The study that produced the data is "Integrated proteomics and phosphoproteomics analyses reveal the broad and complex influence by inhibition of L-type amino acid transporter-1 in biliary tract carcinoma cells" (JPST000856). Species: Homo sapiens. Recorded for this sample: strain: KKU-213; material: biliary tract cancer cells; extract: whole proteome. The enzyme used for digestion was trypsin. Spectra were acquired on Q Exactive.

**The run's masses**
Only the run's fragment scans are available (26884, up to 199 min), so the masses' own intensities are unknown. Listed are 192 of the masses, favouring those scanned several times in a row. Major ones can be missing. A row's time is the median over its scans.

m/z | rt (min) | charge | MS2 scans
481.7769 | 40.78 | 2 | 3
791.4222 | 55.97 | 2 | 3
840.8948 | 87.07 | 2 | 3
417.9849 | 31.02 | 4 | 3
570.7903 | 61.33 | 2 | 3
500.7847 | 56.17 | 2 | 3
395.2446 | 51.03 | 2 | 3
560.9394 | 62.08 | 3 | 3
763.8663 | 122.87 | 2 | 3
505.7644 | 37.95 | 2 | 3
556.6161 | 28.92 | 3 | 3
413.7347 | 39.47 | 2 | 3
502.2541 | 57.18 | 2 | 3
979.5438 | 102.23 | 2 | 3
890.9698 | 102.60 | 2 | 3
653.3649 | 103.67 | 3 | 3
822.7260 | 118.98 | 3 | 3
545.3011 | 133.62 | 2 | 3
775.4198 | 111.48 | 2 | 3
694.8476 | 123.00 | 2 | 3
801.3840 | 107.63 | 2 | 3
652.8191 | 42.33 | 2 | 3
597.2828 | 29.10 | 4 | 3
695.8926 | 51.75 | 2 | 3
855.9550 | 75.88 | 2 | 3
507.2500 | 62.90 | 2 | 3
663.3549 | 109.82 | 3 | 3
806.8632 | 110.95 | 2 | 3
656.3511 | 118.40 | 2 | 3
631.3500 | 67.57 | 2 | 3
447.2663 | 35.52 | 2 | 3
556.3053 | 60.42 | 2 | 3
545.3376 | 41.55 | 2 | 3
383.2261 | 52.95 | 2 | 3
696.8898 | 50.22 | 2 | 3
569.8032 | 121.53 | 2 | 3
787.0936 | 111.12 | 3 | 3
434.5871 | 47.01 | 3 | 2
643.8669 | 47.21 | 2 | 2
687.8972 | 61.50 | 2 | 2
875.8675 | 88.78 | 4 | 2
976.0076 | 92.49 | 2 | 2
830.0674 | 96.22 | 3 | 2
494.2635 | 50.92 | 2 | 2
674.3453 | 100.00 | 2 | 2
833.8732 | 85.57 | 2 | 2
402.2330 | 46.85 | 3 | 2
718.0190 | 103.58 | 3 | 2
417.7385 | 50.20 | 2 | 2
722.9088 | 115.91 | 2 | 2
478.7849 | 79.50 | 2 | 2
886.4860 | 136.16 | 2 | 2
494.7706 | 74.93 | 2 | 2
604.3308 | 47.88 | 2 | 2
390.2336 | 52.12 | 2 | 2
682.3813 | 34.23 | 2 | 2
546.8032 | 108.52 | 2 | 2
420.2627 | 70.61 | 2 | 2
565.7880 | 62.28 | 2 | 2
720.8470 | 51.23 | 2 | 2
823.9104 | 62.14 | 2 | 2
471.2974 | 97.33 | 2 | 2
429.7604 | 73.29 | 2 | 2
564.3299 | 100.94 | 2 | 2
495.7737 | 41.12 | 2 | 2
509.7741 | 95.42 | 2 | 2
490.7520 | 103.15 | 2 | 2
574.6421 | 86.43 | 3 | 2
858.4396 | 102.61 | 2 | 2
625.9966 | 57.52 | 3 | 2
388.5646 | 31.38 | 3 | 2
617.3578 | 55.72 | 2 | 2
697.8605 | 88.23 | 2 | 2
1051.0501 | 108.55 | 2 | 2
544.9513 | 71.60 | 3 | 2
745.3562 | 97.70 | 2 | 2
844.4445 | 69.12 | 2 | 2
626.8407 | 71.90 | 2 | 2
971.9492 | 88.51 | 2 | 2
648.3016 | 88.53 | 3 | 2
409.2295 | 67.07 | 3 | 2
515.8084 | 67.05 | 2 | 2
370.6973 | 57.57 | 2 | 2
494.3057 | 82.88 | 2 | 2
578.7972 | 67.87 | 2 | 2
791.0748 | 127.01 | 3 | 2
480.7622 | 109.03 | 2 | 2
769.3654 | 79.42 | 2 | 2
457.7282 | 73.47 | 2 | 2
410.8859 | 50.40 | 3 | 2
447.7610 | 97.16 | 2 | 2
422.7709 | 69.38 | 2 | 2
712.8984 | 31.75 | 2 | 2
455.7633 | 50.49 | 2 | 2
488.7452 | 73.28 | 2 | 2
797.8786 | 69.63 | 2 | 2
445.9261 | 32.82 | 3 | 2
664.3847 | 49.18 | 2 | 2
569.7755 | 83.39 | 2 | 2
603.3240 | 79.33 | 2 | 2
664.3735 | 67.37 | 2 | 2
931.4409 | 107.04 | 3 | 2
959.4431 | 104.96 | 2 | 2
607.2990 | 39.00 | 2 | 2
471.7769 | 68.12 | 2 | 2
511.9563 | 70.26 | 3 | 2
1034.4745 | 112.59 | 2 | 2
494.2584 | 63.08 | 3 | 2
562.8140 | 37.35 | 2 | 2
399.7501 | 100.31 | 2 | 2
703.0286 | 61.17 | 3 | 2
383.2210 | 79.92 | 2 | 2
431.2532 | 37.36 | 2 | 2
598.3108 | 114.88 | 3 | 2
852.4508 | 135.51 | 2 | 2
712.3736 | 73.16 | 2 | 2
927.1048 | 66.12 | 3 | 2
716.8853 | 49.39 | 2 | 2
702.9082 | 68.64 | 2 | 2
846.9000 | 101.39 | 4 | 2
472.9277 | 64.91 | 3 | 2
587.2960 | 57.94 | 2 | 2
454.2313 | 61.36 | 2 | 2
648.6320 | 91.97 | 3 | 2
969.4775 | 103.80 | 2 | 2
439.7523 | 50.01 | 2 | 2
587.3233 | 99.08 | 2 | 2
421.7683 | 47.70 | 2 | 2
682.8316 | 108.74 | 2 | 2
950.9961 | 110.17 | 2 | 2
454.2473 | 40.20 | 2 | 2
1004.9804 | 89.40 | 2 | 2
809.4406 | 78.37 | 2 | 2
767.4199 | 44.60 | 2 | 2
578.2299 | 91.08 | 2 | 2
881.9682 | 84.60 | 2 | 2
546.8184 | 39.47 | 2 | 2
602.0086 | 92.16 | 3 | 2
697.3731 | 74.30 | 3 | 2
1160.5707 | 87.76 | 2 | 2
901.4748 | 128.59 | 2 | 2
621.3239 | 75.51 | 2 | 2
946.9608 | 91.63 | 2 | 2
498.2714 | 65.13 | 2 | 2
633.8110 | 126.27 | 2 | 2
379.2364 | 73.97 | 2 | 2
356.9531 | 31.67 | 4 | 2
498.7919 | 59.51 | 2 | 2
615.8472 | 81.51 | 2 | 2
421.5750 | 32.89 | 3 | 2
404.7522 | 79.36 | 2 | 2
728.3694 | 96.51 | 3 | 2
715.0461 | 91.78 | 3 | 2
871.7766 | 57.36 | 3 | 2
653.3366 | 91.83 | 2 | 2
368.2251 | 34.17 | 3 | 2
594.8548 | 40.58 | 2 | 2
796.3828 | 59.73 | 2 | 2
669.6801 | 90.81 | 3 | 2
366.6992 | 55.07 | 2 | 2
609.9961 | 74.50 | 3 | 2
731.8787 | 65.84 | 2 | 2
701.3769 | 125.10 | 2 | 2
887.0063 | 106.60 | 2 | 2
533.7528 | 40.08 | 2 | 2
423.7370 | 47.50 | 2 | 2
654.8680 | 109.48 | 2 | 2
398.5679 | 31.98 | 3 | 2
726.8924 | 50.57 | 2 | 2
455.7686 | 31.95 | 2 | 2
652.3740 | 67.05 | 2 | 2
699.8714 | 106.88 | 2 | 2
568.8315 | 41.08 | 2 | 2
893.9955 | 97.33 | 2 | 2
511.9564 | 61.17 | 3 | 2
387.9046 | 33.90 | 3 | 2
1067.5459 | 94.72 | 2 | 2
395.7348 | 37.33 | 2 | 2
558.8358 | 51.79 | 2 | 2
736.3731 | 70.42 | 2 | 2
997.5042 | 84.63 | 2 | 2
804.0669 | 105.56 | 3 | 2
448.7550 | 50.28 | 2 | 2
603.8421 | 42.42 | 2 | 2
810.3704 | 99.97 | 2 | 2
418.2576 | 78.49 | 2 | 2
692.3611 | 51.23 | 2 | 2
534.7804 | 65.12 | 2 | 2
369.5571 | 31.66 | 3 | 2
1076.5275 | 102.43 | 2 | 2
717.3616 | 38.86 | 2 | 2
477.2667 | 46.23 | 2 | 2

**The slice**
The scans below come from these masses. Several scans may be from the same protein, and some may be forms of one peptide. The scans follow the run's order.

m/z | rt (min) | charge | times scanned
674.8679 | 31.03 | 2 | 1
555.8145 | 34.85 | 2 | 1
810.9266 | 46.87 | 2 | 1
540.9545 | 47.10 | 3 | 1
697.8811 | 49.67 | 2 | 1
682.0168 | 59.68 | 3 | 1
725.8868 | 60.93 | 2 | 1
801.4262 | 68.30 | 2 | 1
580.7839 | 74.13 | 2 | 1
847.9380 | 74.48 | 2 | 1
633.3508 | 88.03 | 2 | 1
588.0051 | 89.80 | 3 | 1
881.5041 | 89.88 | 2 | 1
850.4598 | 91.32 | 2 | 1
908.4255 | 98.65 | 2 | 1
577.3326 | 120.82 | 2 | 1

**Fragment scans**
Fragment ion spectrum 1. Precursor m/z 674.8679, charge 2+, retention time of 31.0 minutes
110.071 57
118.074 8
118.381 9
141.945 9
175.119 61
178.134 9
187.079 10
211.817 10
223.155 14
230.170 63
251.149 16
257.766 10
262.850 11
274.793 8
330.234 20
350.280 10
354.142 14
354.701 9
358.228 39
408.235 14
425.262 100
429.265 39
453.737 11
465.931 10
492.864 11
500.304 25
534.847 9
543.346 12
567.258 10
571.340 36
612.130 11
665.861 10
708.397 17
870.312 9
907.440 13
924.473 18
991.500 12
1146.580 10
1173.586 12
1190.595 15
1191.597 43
Possible sequences: {"[TMT6plex]-QAAAHTDHLR": 0.99}
From: MICOS complex subunit MIC60 (IMMT, Q16891)
Peak assignments: y1 = 175.119 | y3 = 425.262 | y9 = 991.500 | b1 = 358.228 | b2 = 429.265 | b3 = 500.304 | b4 = 571.340 | b5 = 708.397 | b5++ = 354.701 | b7 = 924.473 | y3-NH3 = 408.235 | b7-NH3 = 907.440 | b7-H2O++ = 453.737 | a1 = 330.234 | a4 = 543.346 | precursor-H2O++ = 665.861 | int HL-CO = 223.155 | int HL = 251.149 | int HTD = 354.142 | immonium H = 110.071 | intact tag = 230.170

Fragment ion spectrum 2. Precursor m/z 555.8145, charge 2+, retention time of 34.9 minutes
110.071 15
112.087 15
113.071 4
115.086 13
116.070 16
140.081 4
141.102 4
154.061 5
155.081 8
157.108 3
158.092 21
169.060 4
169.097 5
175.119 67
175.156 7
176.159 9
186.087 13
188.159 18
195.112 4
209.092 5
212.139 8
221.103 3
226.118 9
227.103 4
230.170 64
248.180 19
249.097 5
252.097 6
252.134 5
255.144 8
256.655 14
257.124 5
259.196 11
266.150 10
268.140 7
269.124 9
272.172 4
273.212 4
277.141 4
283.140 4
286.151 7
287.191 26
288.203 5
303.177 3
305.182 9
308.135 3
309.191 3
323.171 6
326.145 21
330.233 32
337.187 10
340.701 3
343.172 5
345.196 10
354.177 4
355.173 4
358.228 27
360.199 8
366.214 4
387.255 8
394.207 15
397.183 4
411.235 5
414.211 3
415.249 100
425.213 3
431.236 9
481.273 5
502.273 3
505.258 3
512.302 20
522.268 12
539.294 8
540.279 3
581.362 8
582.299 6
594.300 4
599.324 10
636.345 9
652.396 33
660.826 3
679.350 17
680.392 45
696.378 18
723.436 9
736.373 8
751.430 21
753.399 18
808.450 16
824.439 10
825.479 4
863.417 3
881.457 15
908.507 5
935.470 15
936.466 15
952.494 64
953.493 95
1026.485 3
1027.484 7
Possible sequences: unassigned

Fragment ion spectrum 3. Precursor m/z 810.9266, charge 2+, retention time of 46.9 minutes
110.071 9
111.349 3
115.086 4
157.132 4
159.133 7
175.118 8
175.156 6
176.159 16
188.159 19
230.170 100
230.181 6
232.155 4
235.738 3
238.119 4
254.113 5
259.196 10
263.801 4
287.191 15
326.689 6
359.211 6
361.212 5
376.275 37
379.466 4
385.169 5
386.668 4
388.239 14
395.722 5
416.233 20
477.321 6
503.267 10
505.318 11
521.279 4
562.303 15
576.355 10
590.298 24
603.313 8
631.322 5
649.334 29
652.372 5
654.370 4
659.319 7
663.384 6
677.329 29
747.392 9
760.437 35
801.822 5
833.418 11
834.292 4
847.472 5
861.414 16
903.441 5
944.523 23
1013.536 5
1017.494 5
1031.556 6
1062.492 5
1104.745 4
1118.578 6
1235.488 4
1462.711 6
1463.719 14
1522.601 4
Possible sequences: {"[TMT6plex]-GESSSPSPSAEK[TMT6plex]": 0.99}
From: Protein ITPRID2 (ITPRID2, P28290)
Peak assignments: y1 = 376.275 | y2 = 505.318 | y3 = 576.355 | y4 = 663.384 | y5 = 760.437 | y6 = 847.472 | y7 = 944.523 | y8 = 1031.556 | y9 = 1118.578 | y10++ = 603.313 | b1 = 287.191 | b2 = 416.233 | b3 = 503.267 | b4 = 590.298 | b5 = 677.329 | b7 = 861.414 | y8-H2O = 1013.536 | b5-H2O = 659.319 | a1 = 259.196 | a2 = 388.239 | a4 = 562.303 | a5 = 649.334 | a7 = 833.418 | int PSAE = 385.169 | intact tag = 230.170

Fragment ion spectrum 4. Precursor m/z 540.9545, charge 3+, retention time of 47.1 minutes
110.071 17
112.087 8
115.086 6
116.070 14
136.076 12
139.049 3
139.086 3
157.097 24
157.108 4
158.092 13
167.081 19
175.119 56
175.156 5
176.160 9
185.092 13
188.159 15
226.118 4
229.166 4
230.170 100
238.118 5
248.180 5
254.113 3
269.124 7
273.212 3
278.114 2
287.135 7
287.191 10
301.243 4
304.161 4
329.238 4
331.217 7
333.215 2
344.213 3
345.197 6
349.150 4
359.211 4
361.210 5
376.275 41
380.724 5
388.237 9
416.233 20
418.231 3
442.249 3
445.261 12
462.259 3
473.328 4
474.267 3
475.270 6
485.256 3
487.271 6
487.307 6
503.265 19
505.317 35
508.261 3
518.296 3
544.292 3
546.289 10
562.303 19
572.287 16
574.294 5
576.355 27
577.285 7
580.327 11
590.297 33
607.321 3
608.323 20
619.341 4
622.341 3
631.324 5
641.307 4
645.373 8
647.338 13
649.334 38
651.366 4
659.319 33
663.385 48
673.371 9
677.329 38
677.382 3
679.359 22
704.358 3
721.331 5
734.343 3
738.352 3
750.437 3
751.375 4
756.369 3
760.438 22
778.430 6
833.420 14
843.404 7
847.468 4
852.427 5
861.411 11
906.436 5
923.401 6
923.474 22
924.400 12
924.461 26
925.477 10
The same neutral mass as scan 3, in a different charge state and at about the same time. Shared peaks include scan 3's b5, b7, y1, y2, y3, y4, y5 and y6.
Possible sequences: {"[TMT6plex]-GESSSPSPSAEK[TMT6plex]": 0.99}
From: Protein ITPRID2 (ITPRID2, P28290)
Peak assignments: y1 = 376.275 | y2 = 505.317 | y3 = 576.355 | y4 = 663.385 | y5 = 760.438 | y5++ = 380.724 | y6 = 847.468 | b1 = 287.191 | b2 = 416.233 | b3 = 503.265 | b4 = 590.297 | b5 = 677.329 | b7 = 861.411 | y2-H2O = 487.307 | y4-H2O = 645.373 | b3-H2O = 485.256 | b4-H2O = 572.287 | b5-H2O = 659.319 | b6-H2O = 756.369 | b7-H2O = 843.404 | a2 = 388.237 | a3 = 475.270 | a4 = 562.303 | a5 = 649.334 | a7 = 833.420 | intact tag = 230.170

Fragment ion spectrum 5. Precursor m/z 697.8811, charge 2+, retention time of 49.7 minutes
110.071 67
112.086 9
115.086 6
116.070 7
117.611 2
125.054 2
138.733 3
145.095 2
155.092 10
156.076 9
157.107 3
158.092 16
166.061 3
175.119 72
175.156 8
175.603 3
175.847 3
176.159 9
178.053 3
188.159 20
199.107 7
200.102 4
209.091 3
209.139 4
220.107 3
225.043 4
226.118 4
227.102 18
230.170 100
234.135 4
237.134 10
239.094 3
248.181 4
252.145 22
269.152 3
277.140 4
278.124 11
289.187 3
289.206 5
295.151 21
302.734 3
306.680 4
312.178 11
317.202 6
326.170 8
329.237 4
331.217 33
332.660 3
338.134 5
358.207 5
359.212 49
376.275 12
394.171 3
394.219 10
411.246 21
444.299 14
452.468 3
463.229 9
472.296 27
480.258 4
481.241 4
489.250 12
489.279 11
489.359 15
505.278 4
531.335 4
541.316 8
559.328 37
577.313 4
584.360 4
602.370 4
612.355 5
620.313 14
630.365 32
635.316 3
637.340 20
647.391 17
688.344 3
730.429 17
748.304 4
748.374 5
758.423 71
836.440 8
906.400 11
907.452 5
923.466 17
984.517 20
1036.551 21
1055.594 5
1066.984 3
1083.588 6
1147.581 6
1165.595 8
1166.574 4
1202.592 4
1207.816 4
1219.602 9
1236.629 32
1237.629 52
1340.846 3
Possible sequences: {"[TMT6plex]-ELSAQPEVHR": 0.99}
From: Phosphatidylinositol-3-phosphatase SAC1 (SACM1L, Q9NTJ5)
Peak assignments: y1 = 175.119 | y2 = 312.178 | y3 = 411.246 | y5 = 637.340 | y7 = 836.440 | y8 = 923.466 | y9 = 1036.551 | b1 = 359.212 | b2 = 472.296 | b3 = 559.328 | b4 = 630.365 | b5 = 758.423 | b7 = 984.517 | b8 = 1083.588 | y1-H2O = 157.107 | y1-NH3 = 158.092 | y2-NH3 = 295.151 | y3-NH3 = 394.219 | y5-NH3 = 620.313 | y6-NH3 = 748.374 | b3-H2O = 541.316 | b4-H2O = 612.355 | a1 = 331.217 | a2 = 444.299 | a3 = 531.335 | a4 = 602.370 | a5 = 730.429 | a8 = 1055.594 | int PE-CO = 199.107 | int AQ = 200.102 | int PE-H2O = 209.091 | int VH-CO = 209.139 | int QP = 226.118 | int PE = 227.102 | int VH = 237.134 | int PEV = 326.170 | int PEVH = 463.229 | immonium H = 110.071 | immonium R-NH3 = 112.086 | intact tag = 230.170

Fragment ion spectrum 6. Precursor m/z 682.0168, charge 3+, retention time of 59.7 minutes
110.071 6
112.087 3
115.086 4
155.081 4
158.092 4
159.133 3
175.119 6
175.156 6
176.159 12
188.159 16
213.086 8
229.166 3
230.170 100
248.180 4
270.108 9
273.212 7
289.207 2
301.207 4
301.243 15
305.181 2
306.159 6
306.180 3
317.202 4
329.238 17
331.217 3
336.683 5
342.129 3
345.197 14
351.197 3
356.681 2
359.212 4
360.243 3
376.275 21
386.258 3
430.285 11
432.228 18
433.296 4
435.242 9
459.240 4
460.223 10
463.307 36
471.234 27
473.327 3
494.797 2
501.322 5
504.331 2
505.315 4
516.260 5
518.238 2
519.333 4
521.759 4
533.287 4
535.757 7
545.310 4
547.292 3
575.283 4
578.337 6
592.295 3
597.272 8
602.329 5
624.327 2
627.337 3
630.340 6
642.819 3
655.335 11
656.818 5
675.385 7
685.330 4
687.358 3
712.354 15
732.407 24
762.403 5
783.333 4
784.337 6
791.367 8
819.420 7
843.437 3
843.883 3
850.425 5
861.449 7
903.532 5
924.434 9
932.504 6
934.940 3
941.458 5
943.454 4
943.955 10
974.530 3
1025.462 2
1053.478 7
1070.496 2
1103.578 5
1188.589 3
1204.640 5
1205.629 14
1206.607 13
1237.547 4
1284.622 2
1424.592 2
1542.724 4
Possible sequences: {"[TMT6plex]-DGGGRGPDELEGPDSK[TMT6plex]": 0.99}
From: Protein PRRC2A (PRRC2A, P48634)
Peak assignments: y1 = 376.275 | y2 = 463.307 | y3 = 578.337 | y4 = 675.385 | y5 = 732.407 | y6 = 861.449 | y7 = 974.530 | y8 = 1103.578 | y15++ = 850.425 | b1 = 345.197 | b3 = 459.240 | b4 = 516.260 | b5++ = 336.683 | b8 = 941.458 | b8++ = 471.234 | b9 = 1070.496 | b9++ = 535.757 | b10++ = 592.295 | b11++ = 656.818 | b12++ = 685.330 | b14++ = 791.367 | y6-H2O = 843.437 | b5-NH3 = 655.335 | b6-NH3 = 712.354 | b6-NH3++ = 356.681 | b8-NH3 = 924.434 | b9-NH3 = 1053.478 | a1 = 317.202 | int GPD = 270.108 | int PDE = 342.129 | immonium R-NH3 = 112.087 | intact tag = 230.170

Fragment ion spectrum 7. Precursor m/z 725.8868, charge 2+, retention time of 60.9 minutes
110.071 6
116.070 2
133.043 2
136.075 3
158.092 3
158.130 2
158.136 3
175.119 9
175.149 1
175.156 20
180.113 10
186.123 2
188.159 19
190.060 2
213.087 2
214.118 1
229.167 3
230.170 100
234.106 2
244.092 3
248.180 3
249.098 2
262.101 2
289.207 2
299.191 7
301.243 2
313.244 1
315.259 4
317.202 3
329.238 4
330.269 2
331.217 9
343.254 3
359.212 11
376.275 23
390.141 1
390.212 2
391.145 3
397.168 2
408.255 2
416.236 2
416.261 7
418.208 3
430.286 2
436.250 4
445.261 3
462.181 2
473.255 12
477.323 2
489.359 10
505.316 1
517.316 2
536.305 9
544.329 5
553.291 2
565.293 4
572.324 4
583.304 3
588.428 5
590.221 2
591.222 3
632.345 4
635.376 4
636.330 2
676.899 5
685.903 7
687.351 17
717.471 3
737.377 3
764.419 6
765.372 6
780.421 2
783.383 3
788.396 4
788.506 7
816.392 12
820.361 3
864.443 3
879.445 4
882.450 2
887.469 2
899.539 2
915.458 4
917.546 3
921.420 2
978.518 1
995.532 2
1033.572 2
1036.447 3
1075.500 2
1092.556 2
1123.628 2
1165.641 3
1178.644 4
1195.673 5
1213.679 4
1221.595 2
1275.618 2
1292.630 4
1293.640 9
Possible sequences: {"[TMT6plex]-ENVDEVC[Carbamidomethyl]K[TMT6plex]": 0.99}
From: Transcription regulator protein BACH1 (BACH1, O14867)
Peak assignments: y1 = 376.275 | y2 = 536.305 | y3 = 635.376 | y4 = 764.419 | y5 = 879.445 | y6 = 978.518 | y7 = 1092.556 | b1 = 359.212 | b2 = 473.255 | b3 = 572.324 | b4 = 687.351 | b5 = 816.392 | b6 = 915.458 | b7 = 1075.500 | a1 = 331.217 | a2 = 445.261 | a3 = 544.329 | a5 = 788.396 | a6 = 887.469 | immonium C(cam) = 133.043 | intact tag = 230.170

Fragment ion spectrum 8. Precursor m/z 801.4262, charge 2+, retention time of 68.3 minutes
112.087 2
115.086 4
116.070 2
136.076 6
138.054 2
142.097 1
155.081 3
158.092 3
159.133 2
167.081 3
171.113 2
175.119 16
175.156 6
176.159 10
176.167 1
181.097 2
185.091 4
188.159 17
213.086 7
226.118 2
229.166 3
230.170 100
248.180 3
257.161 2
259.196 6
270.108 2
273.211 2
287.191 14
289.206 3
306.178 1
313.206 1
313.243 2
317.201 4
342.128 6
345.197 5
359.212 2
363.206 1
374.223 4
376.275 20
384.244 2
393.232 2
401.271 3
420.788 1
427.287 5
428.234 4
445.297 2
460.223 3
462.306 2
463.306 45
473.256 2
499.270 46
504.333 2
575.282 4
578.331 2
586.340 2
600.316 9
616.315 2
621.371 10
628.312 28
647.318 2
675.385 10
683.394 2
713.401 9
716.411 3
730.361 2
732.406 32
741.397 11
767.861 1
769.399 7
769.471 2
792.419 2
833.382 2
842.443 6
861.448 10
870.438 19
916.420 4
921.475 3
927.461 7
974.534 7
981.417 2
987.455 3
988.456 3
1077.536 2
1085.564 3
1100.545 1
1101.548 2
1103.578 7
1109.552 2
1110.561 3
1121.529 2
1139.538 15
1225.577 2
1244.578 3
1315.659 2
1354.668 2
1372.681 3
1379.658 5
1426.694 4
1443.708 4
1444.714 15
Against scan 6, this peptide measures about 442.19 Da lighter. Shared peaks include scan 6's y1, y2, y3, y4, y5, y6, y7 and y8. Shifted by that mass: scan 6's b8 to 499.270 (b3 here), b9 to 628.312 (b4 here).
Possible sequences: {"[TMT6plex]-GPDELEGPDSK[TMT6plex]": 0.99}
From: Protein PRRC2A (PRRC2A, P48634)
Peak assignments: y1 = 376.275 | y2 = 463.306 | y3 = 578.331 | y4 = 675.385 | y5 = 732.406 | y6 = 861.448 | y7 = 974.534 | y8 = 1103.578 | y10 = 1315.659 | b1 = 287.191 | b2 = 384.244 | b3 = 499.270 | b4 = 628.312 | b5 = 741.397 | b6 = 870.438 | b7 = 927.461 | b9 = 1139.538 | y2-H2O = 445.297 | y8-H2O = 1085.564 | b9-H2O = 1121.529 | a1 = 259.196 | a4 = 600.316 | a5 = 713.401 | a6 = 842.443 | precursor-H2O++ = 792.419 | int GP = 155.081 | int PD-CO = 185.091 | int PD = 213.086 | int GPD = 270.108 | int PDE = 342.128 | intact tag = 230.170

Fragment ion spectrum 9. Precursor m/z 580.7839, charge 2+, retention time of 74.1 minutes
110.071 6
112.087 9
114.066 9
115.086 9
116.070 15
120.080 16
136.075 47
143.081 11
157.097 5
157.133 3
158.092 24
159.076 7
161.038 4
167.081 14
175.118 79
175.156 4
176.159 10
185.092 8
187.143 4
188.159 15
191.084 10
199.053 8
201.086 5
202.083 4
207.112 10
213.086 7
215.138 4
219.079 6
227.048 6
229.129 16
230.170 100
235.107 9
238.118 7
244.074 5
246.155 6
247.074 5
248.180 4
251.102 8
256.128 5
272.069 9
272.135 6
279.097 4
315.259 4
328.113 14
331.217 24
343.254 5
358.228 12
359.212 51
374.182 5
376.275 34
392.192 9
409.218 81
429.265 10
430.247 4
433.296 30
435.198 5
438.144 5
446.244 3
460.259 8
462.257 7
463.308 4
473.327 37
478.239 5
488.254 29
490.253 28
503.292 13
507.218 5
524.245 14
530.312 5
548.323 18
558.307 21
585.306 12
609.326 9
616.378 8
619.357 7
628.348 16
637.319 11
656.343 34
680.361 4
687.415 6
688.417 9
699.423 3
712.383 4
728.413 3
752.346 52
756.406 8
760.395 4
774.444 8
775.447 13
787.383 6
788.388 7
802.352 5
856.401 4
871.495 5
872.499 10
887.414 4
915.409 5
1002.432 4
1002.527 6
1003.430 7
Possible sequences: {"[TMT6plex]-EMFN[Deamidated]YAR": 0.99}
From: 26S proteasome regulatory subunit 10B (PSMC6, P62333)
Peak assignments: y1 = 175.118 | y2 = 246.155 | y3 = 409.218 | y4 = 524.245 | y6 = 802.352 | b1 = 359.212 | b2 = 490.253 | b3 = 637.319 | b4 = 752.346 | b5 = 915.409 | y1-NH3 = 158.092 | y2-NH3 = 229.129 | y3-NH3 = 392.192 | y4-NH3 = 507.218 | a1 = 331.217 | a2 = 462.257 | a3 = 609.326 | a5 = 887.414 | immonium R-NH3 = 112.087 | immonium F = 120.080 | immonium Y = 136.075 | intact tag = 230.170

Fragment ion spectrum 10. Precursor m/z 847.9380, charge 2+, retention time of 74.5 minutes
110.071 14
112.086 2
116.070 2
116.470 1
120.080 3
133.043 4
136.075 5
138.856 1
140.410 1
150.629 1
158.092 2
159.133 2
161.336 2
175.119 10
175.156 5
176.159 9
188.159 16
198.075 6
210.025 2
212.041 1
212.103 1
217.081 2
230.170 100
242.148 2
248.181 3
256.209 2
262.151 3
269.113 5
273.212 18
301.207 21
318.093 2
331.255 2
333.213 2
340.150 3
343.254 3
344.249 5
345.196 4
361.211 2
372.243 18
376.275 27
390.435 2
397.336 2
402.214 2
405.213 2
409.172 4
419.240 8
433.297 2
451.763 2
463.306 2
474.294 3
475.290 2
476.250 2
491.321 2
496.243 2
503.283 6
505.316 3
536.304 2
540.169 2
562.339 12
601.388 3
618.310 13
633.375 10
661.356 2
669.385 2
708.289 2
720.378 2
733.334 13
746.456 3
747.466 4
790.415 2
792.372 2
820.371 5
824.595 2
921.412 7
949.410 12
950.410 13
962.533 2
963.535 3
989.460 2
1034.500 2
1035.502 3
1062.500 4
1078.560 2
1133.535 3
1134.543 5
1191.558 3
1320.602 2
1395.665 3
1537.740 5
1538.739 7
Possible sequences: {"[TMT6plex]-AAMDN[Deamidated]SEIAGEK[TMT6plex]": 0.99}
From: MICOS complex subunit MIC60 (IMMT, Q16891)
Peak assignments: y1 = 376.275 | y2 = 505.316 | y3 = 562.339 | y4 = 633.375 | y5 = 746.456 | y7 = 962.533 | b1 = 301.207 | b2 = 372.243 | b3 = 503.283 | b4 = 618.310 | b5 = 733.334 | b6 = 820.371 | b7 = 949.410 | b8 = 1062.500 | b9 = 1133.535 | a1 = 273.212 | a2 = 344.249 | a3 = 475.290 | a6 = 792.372 | a7 = 921.412 | a8 = 1034.500 | int IAG = 242.148 | int DN[Deamidated]S = 318.093 | intact tag = 230.170 | b7 isotope = 950.410

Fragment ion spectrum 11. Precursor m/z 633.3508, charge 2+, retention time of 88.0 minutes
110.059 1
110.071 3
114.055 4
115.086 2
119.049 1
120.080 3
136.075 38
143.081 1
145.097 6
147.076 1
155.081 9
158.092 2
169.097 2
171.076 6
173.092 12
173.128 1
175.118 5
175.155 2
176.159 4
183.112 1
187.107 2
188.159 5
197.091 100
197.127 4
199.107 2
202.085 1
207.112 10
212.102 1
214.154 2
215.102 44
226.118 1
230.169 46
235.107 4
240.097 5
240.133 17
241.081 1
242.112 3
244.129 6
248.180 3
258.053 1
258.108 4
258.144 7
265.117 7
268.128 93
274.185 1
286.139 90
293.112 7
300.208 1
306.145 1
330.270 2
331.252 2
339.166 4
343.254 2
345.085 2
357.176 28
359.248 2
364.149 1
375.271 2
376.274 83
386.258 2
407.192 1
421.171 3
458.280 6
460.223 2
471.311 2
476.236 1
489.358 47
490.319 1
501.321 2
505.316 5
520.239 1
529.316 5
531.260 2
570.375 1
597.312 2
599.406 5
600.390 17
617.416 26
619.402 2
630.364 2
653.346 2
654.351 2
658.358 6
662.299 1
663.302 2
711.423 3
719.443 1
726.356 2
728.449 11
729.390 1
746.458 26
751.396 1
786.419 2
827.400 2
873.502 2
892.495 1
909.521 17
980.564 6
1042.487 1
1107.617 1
Possible sequences: {"[Acetyl]-ATAAYEQLK[TMT6plex]": 0.99}
From: Phosphatidylinositol-3-phosphatase SAC1 (SACM1L, Q9NTJ5)
Peak assignments: y1 = 376.274 | y2 = 489.358 | y3 = 617.416 | y4 = 746.458 | y5 = 909.521 | y6 = 980.564 | b1 = 114.055 | b2 = 215.102 | b3 = 286.139 | b4 = 357.176 | b5 = 520.239 | y1-NH3 = 359.248 | y3-H2O = 599.406 | y3-NH3 = 600.390 | y4-H2O = 728.449 | y5-NH3 = 892.495 | b2-H2O = 197.091 | b3-H2O = 268.128 | b4-H2O = 339.166 | a2 = 187.107 | a3 = 258.144 | int AA-CO = 115.086 | int AA = 143.081 | int TA-CO = 145.097 | int TA-H2O = 155.081 | int TA = 173.092 | int AY-CO = 207.112 | int TAA-H2O = 226.118 | int AY = 235.107 | int EQ-H2O = 240.097 | int TAA = 244.129 | int EQ = 258.108 | int YE-CO = 265.117 | int YE = 293.112 | int AAY = 306.145 | int AYE = 364.149 | int TAAY = 407.192 | int YEQ = 421.171 | immonium Y = 136.075 | intact tag = 230.169

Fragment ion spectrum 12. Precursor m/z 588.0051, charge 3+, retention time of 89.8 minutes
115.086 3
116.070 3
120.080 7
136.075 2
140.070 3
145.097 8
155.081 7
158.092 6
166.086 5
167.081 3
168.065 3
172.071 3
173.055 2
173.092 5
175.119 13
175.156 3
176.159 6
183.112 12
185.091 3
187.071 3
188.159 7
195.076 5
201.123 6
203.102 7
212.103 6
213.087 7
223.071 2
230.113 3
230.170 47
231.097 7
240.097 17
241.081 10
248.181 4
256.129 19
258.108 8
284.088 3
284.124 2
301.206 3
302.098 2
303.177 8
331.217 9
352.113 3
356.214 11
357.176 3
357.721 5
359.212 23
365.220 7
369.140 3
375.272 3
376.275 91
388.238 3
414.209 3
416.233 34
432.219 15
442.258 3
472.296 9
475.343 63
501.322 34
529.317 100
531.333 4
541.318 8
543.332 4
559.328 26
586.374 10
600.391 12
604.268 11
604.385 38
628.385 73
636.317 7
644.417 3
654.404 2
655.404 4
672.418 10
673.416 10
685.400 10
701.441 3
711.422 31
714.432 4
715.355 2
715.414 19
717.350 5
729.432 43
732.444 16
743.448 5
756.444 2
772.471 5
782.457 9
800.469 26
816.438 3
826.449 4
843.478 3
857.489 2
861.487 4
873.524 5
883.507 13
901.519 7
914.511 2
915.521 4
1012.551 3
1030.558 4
Possible sequences: {"[TMT6plex]-EGIVTATEQEVK[TMT6plex]": 0.99}
From: Heat shock protein 75 kDa, mitochondrial (TRAP1, Q12931)
Peak assignments: y1 = 376.275 | y2 = 475.343 | y3 = 604.385 | y4 = 732.444 | y5 = 861.487 | b1 = 359.212 | b2 = 416.233 | b3 = 529.317 | b4 = 628.385 | b5 = 729.432 | b6 = 800.469 | b7 = 901.519 | b8 = 1030.558 | y3-H2O = 586.374 | y4-H2O = 714.432 | y4-NH3 = 715.414 | y4-H2O++ = 357.721 | y5-H2O = 843.478 | b5-H2O = 711.422 | b6-H2O = 782.457 | b7-H2O = 883.507 | b8-H2O = 1012.551 | a1 = 331.217 | a2 = 388.238 | a3 = 501.322 | a4 = 600.391 | a5 = 701.441 | a6 = 772.471 | a7 = 873.524 | int TA-CO = 145.097 | int TA-H2O = 155.081 | int TA = 173.092 | int VT-H2O = 183.112 | int VT = 201.123 | int TE-CO = 203.102 | int TE-H2O = 213.087 | int EQ-CO = 230.113 | int TE = 231.097 | int EQ-H2O = 240.097 | int EQ = 258.108 | int QEV = 357.176 | intact tag = 230.170

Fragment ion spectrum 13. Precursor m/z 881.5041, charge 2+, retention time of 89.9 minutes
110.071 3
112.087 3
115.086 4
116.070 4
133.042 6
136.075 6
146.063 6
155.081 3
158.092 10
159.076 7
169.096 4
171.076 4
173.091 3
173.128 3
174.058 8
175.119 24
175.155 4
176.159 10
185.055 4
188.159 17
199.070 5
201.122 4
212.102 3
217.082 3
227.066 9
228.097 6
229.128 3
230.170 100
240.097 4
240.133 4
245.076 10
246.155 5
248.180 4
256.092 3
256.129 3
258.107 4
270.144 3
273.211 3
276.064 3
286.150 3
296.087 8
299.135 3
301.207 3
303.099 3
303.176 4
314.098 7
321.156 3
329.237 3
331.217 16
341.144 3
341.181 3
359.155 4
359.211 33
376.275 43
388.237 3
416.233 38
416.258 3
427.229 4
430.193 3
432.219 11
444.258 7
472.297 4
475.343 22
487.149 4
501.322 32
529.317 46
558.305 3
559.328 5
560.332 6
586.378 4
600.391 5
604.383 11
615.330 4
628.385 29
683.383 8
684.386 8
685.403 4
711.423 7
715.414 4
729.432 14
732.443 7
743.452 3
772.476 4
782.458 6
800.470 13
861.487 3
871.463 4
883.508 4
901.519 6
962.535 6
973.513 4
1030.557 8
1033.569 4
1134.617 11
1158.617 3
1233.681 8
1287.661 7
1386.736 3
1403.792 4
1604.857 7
Same neutral mass as scan 12, in a different charge state and at about the same time. Shared peaks include that scan's b6, b7, b8, y1, y2, y3, y4 and y5.
Possible sequences: {"[TMT6plex]-EGIVTATEQEVK[TMT6plex]": 0.99}
From: Heat shock protein 75 kDa, mitochondrial (TRAP1, Q12931)
Peak assignments: y1 = 376.275 | y2 = 475.343 | y3 = 604.383 | y4 = 732.443 | y5 = 861.487 | y6 = 962.535 | y7 = 1033.569 | y8 = 1134.617 | y9 = 1233.681 | y11 = 1403.792 | b1 = 359.211 | b2 = 416.233 | b3 = 529.317 | b4 = 628.385 | b5 = 729.432 | b6 = 800.470 | b7 = 901.519 | b8 = 1030.557 | b9 = 1158.617 | b10 = 1287.661 | b11 = 1386.736 | y3-H2O = 586.378 | y4-NH3 = 715.414 | b5-H2O = 711.423 | b6-H2O = 782.458 | b7-H2O = 883.508 | a1 = 331.217 | a2 = 388.237 | a3 = 501.322 | a4 = 600.391 | a6 = 772.476 | int TA-H2O = 155.081 | int TA = 173.091 | int VT-CO = 173.128 | int VT = 201.122 | int EQ-H2O = 240.097 | int EQ = 258.107 | int TEQ-H2O = 341.144 | int TEQ = 359.155 | int ATEQ = 430.193 | intact tag = 230.170

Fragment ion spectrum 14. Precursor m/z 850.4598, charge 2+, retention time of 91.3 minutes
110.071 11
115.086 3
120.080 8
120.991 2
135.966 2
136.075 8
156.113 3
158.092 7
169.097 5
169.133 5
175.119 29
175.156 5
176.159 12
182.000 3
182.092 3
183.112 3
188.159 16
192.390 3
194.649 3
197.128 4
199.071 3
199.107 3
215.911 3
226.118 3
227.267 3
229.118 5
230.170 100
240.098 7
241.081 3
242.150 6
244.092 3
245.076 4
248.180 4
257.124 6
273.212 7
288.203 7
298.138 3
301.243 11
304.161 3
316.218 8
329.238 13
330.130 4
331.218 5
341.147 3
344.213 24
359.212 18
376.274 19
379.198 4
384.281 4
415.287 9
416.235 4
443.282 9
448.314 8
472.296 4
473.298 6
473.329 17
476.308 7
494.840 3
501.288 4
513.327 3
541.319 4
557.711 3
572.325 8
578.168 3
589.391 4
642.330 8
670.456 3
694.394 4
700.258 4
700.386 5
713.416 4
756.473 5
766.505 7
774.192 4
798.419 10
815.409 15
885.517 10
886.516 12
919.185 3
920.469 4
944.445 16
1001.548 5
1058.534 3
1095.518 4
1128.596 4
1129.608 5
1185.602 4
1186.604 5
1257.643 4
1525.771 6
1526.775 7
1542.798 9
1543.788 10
Possible sequences: {"[TMT6plex]-NVEQDELQQVIR": 0.99}
From: Protein ITPRID2 (ITPRID2, P28290)
Peak assignments: y1 = 175.119 | y2 = 288.203 | y6 = 756.473 | y7 = 885.517 | y9 = 1128.596 | y10 = 1257.643 | b1 = 344.213 | b2 = 443.282 | b3 = 572.325 | b4 = 700.386 | b5 = 815.409 | b6 = 944.445 | b8 = 1185.602 | y1-NH3 = 158.092 | a1 = 316.218 | a2 = 415.287 | intact tag = 230.170 | y9 isotope = 1129.608

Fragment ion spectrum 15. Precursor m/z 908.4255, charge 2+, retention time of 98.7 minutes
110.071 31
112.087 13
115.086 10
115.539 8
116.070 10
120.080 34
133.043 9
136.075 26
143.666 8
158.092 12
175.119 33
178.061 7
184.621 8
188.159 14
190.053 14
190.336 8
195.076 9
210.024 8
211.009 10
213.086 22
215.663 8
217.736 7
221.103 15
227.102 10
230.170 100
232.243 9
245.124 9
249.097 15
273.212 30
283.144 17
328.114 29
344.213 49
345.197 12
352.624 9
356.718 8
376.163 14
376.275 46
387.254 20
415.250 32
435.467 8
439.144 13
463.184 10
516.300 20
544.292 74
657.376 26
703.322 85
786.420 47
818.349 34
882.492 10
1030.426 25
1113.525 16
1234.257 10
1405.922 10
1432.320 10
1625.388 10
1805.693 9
Possible sequences: {"[TMT6plex]-NAEIEPDDYFMSR": 0.99}
From: Nuclease EXOG, mitochondrial (EXOG, Q9Y2C4)
Peak assignments: y1 = 175.119 | y5 = 703.322 | y6 = 818.349 | y8 = 1030.426 | b1 = 344.213 | b2 = 415.250 | b3 = 544.292 | b4 = 657.376 | b5 = 786.420 | b8 = 1113.525 | y1-NH3 = 158.092 | y2-NH3 = 245.124 | y3-NH3 = 376.163 | a2 = 387.254 | a3 = 516.300 | int PD = 213.086 | int EP = 227.102 | int PDD = 328.114 | immonium R-NH3 = 112.087 | immonium F = 120.080 | immonium Y = 136.075 | intact tag = 230.170

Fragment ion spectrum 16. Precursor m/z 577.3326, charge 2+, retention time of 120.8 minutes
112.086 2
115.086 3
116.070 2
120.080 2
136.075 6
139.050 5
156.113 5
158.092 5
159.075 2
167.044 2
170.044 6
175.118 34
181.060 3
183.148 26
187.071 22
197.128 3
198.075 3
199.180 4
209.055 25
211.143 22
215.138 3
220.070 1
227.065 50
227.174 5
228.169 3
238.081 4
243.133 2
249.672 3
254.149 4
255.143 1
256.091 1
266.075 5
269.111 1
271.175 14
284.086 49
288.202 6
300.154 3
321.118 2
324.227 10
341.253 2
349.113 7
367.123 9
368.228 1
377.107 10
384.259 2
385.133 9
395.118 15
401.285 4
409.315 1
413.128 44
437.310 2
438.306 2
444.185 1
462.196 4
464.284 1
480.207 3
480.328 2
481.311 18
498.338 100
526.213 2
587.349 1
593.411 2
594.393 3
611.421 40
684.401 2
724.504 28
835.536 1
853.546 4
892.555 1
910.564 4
Possible sequences: no reliable match

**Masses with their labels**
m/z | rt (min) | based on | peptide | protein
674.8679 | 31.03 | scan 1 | [TMT6plex]-QAAAHTDHLR | IMMT
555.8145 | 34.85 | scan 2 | unknown | -
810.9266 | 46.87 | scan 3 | [TMT6plex]-GESSSPSPSAEK[TMT6plex] | ITPRID2
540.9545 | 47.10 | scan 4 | [TMT6plex]-GESSSPSPSAEK[TMT6plex] | ITPRID2
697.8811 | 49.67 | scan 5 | [TMT6plex]-ELSAQPEVHR | SACM1L
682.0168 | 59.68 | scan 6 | [TMT6plex]-DGGGRGPDELEGPDSK[TMT6plex] | PRRC2A
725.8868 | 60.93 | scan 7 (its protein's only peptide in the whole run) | [TMT6plex]-ENVDEVC[Carbamidomethyl]K[TMT6plex] | BACH1 (rests on one peptide)
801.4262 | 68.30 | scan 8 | [TMT6plex]-GPDELEGPDSK[TMT6plex] | PRRC2A
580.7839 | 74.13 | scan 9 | [TMT6plex]-EMFN[Deamidated]YAR | PSMC6
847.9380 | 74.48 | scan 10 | [TMT6plex]-AAMDN[Deamidated]SEIAGEK[TMT6plex] | IMMT
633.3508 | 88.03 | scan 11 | [Acetyl]-ATAAYEQLK[TMT6plex] | SACM1L
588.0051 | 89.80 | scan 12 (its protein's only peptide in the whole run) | [TMT6plex]-EGIVTATEQEVK[TMT6plex] | TRAP1 (rests on one peptide)
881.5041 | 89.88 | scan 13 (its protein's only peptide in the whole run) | [TMT6plex]-EGIVTATEQEVK[TMT6plex] | TRAP1 (rests on one peptide)
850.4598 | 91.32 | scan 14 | [TMT6plex]-NVEQDELQQVIR | ITPRID2
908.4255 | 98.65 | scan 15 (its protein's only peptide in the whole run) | [TMT6plex]-NAEIEPDDYFMSR | EXOG (rests on one peptide)
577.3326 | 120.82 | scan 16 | unknown | -

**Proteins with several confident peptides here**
- Scans 1 and 10: 2 peptides of MICOS complex subunit MIC60 (IMMT, Q16891). These scans cover residues 258-269 and 486-495 of its 758 residues.
- Scans 3, 4 and 14: 2 peptides of Protein ITPRID2 (ITPRID2, P28290). These scans cover residues 312-323 and 1213-1224 of its 1259 residues.
- Scans 5 and 11: 2 peptides of Phosphatidylinositol-3-phosphatase SAC1 (SACM1L, Q9NTJ5). These scans cover residues 2-10 and 175-184 of its 587 residues.
- Scans 6 and 8: 2 peptides of Protein PRRC2A (PRRC2A, P48634). These scans cover residues 209-224 of its 2157 residues.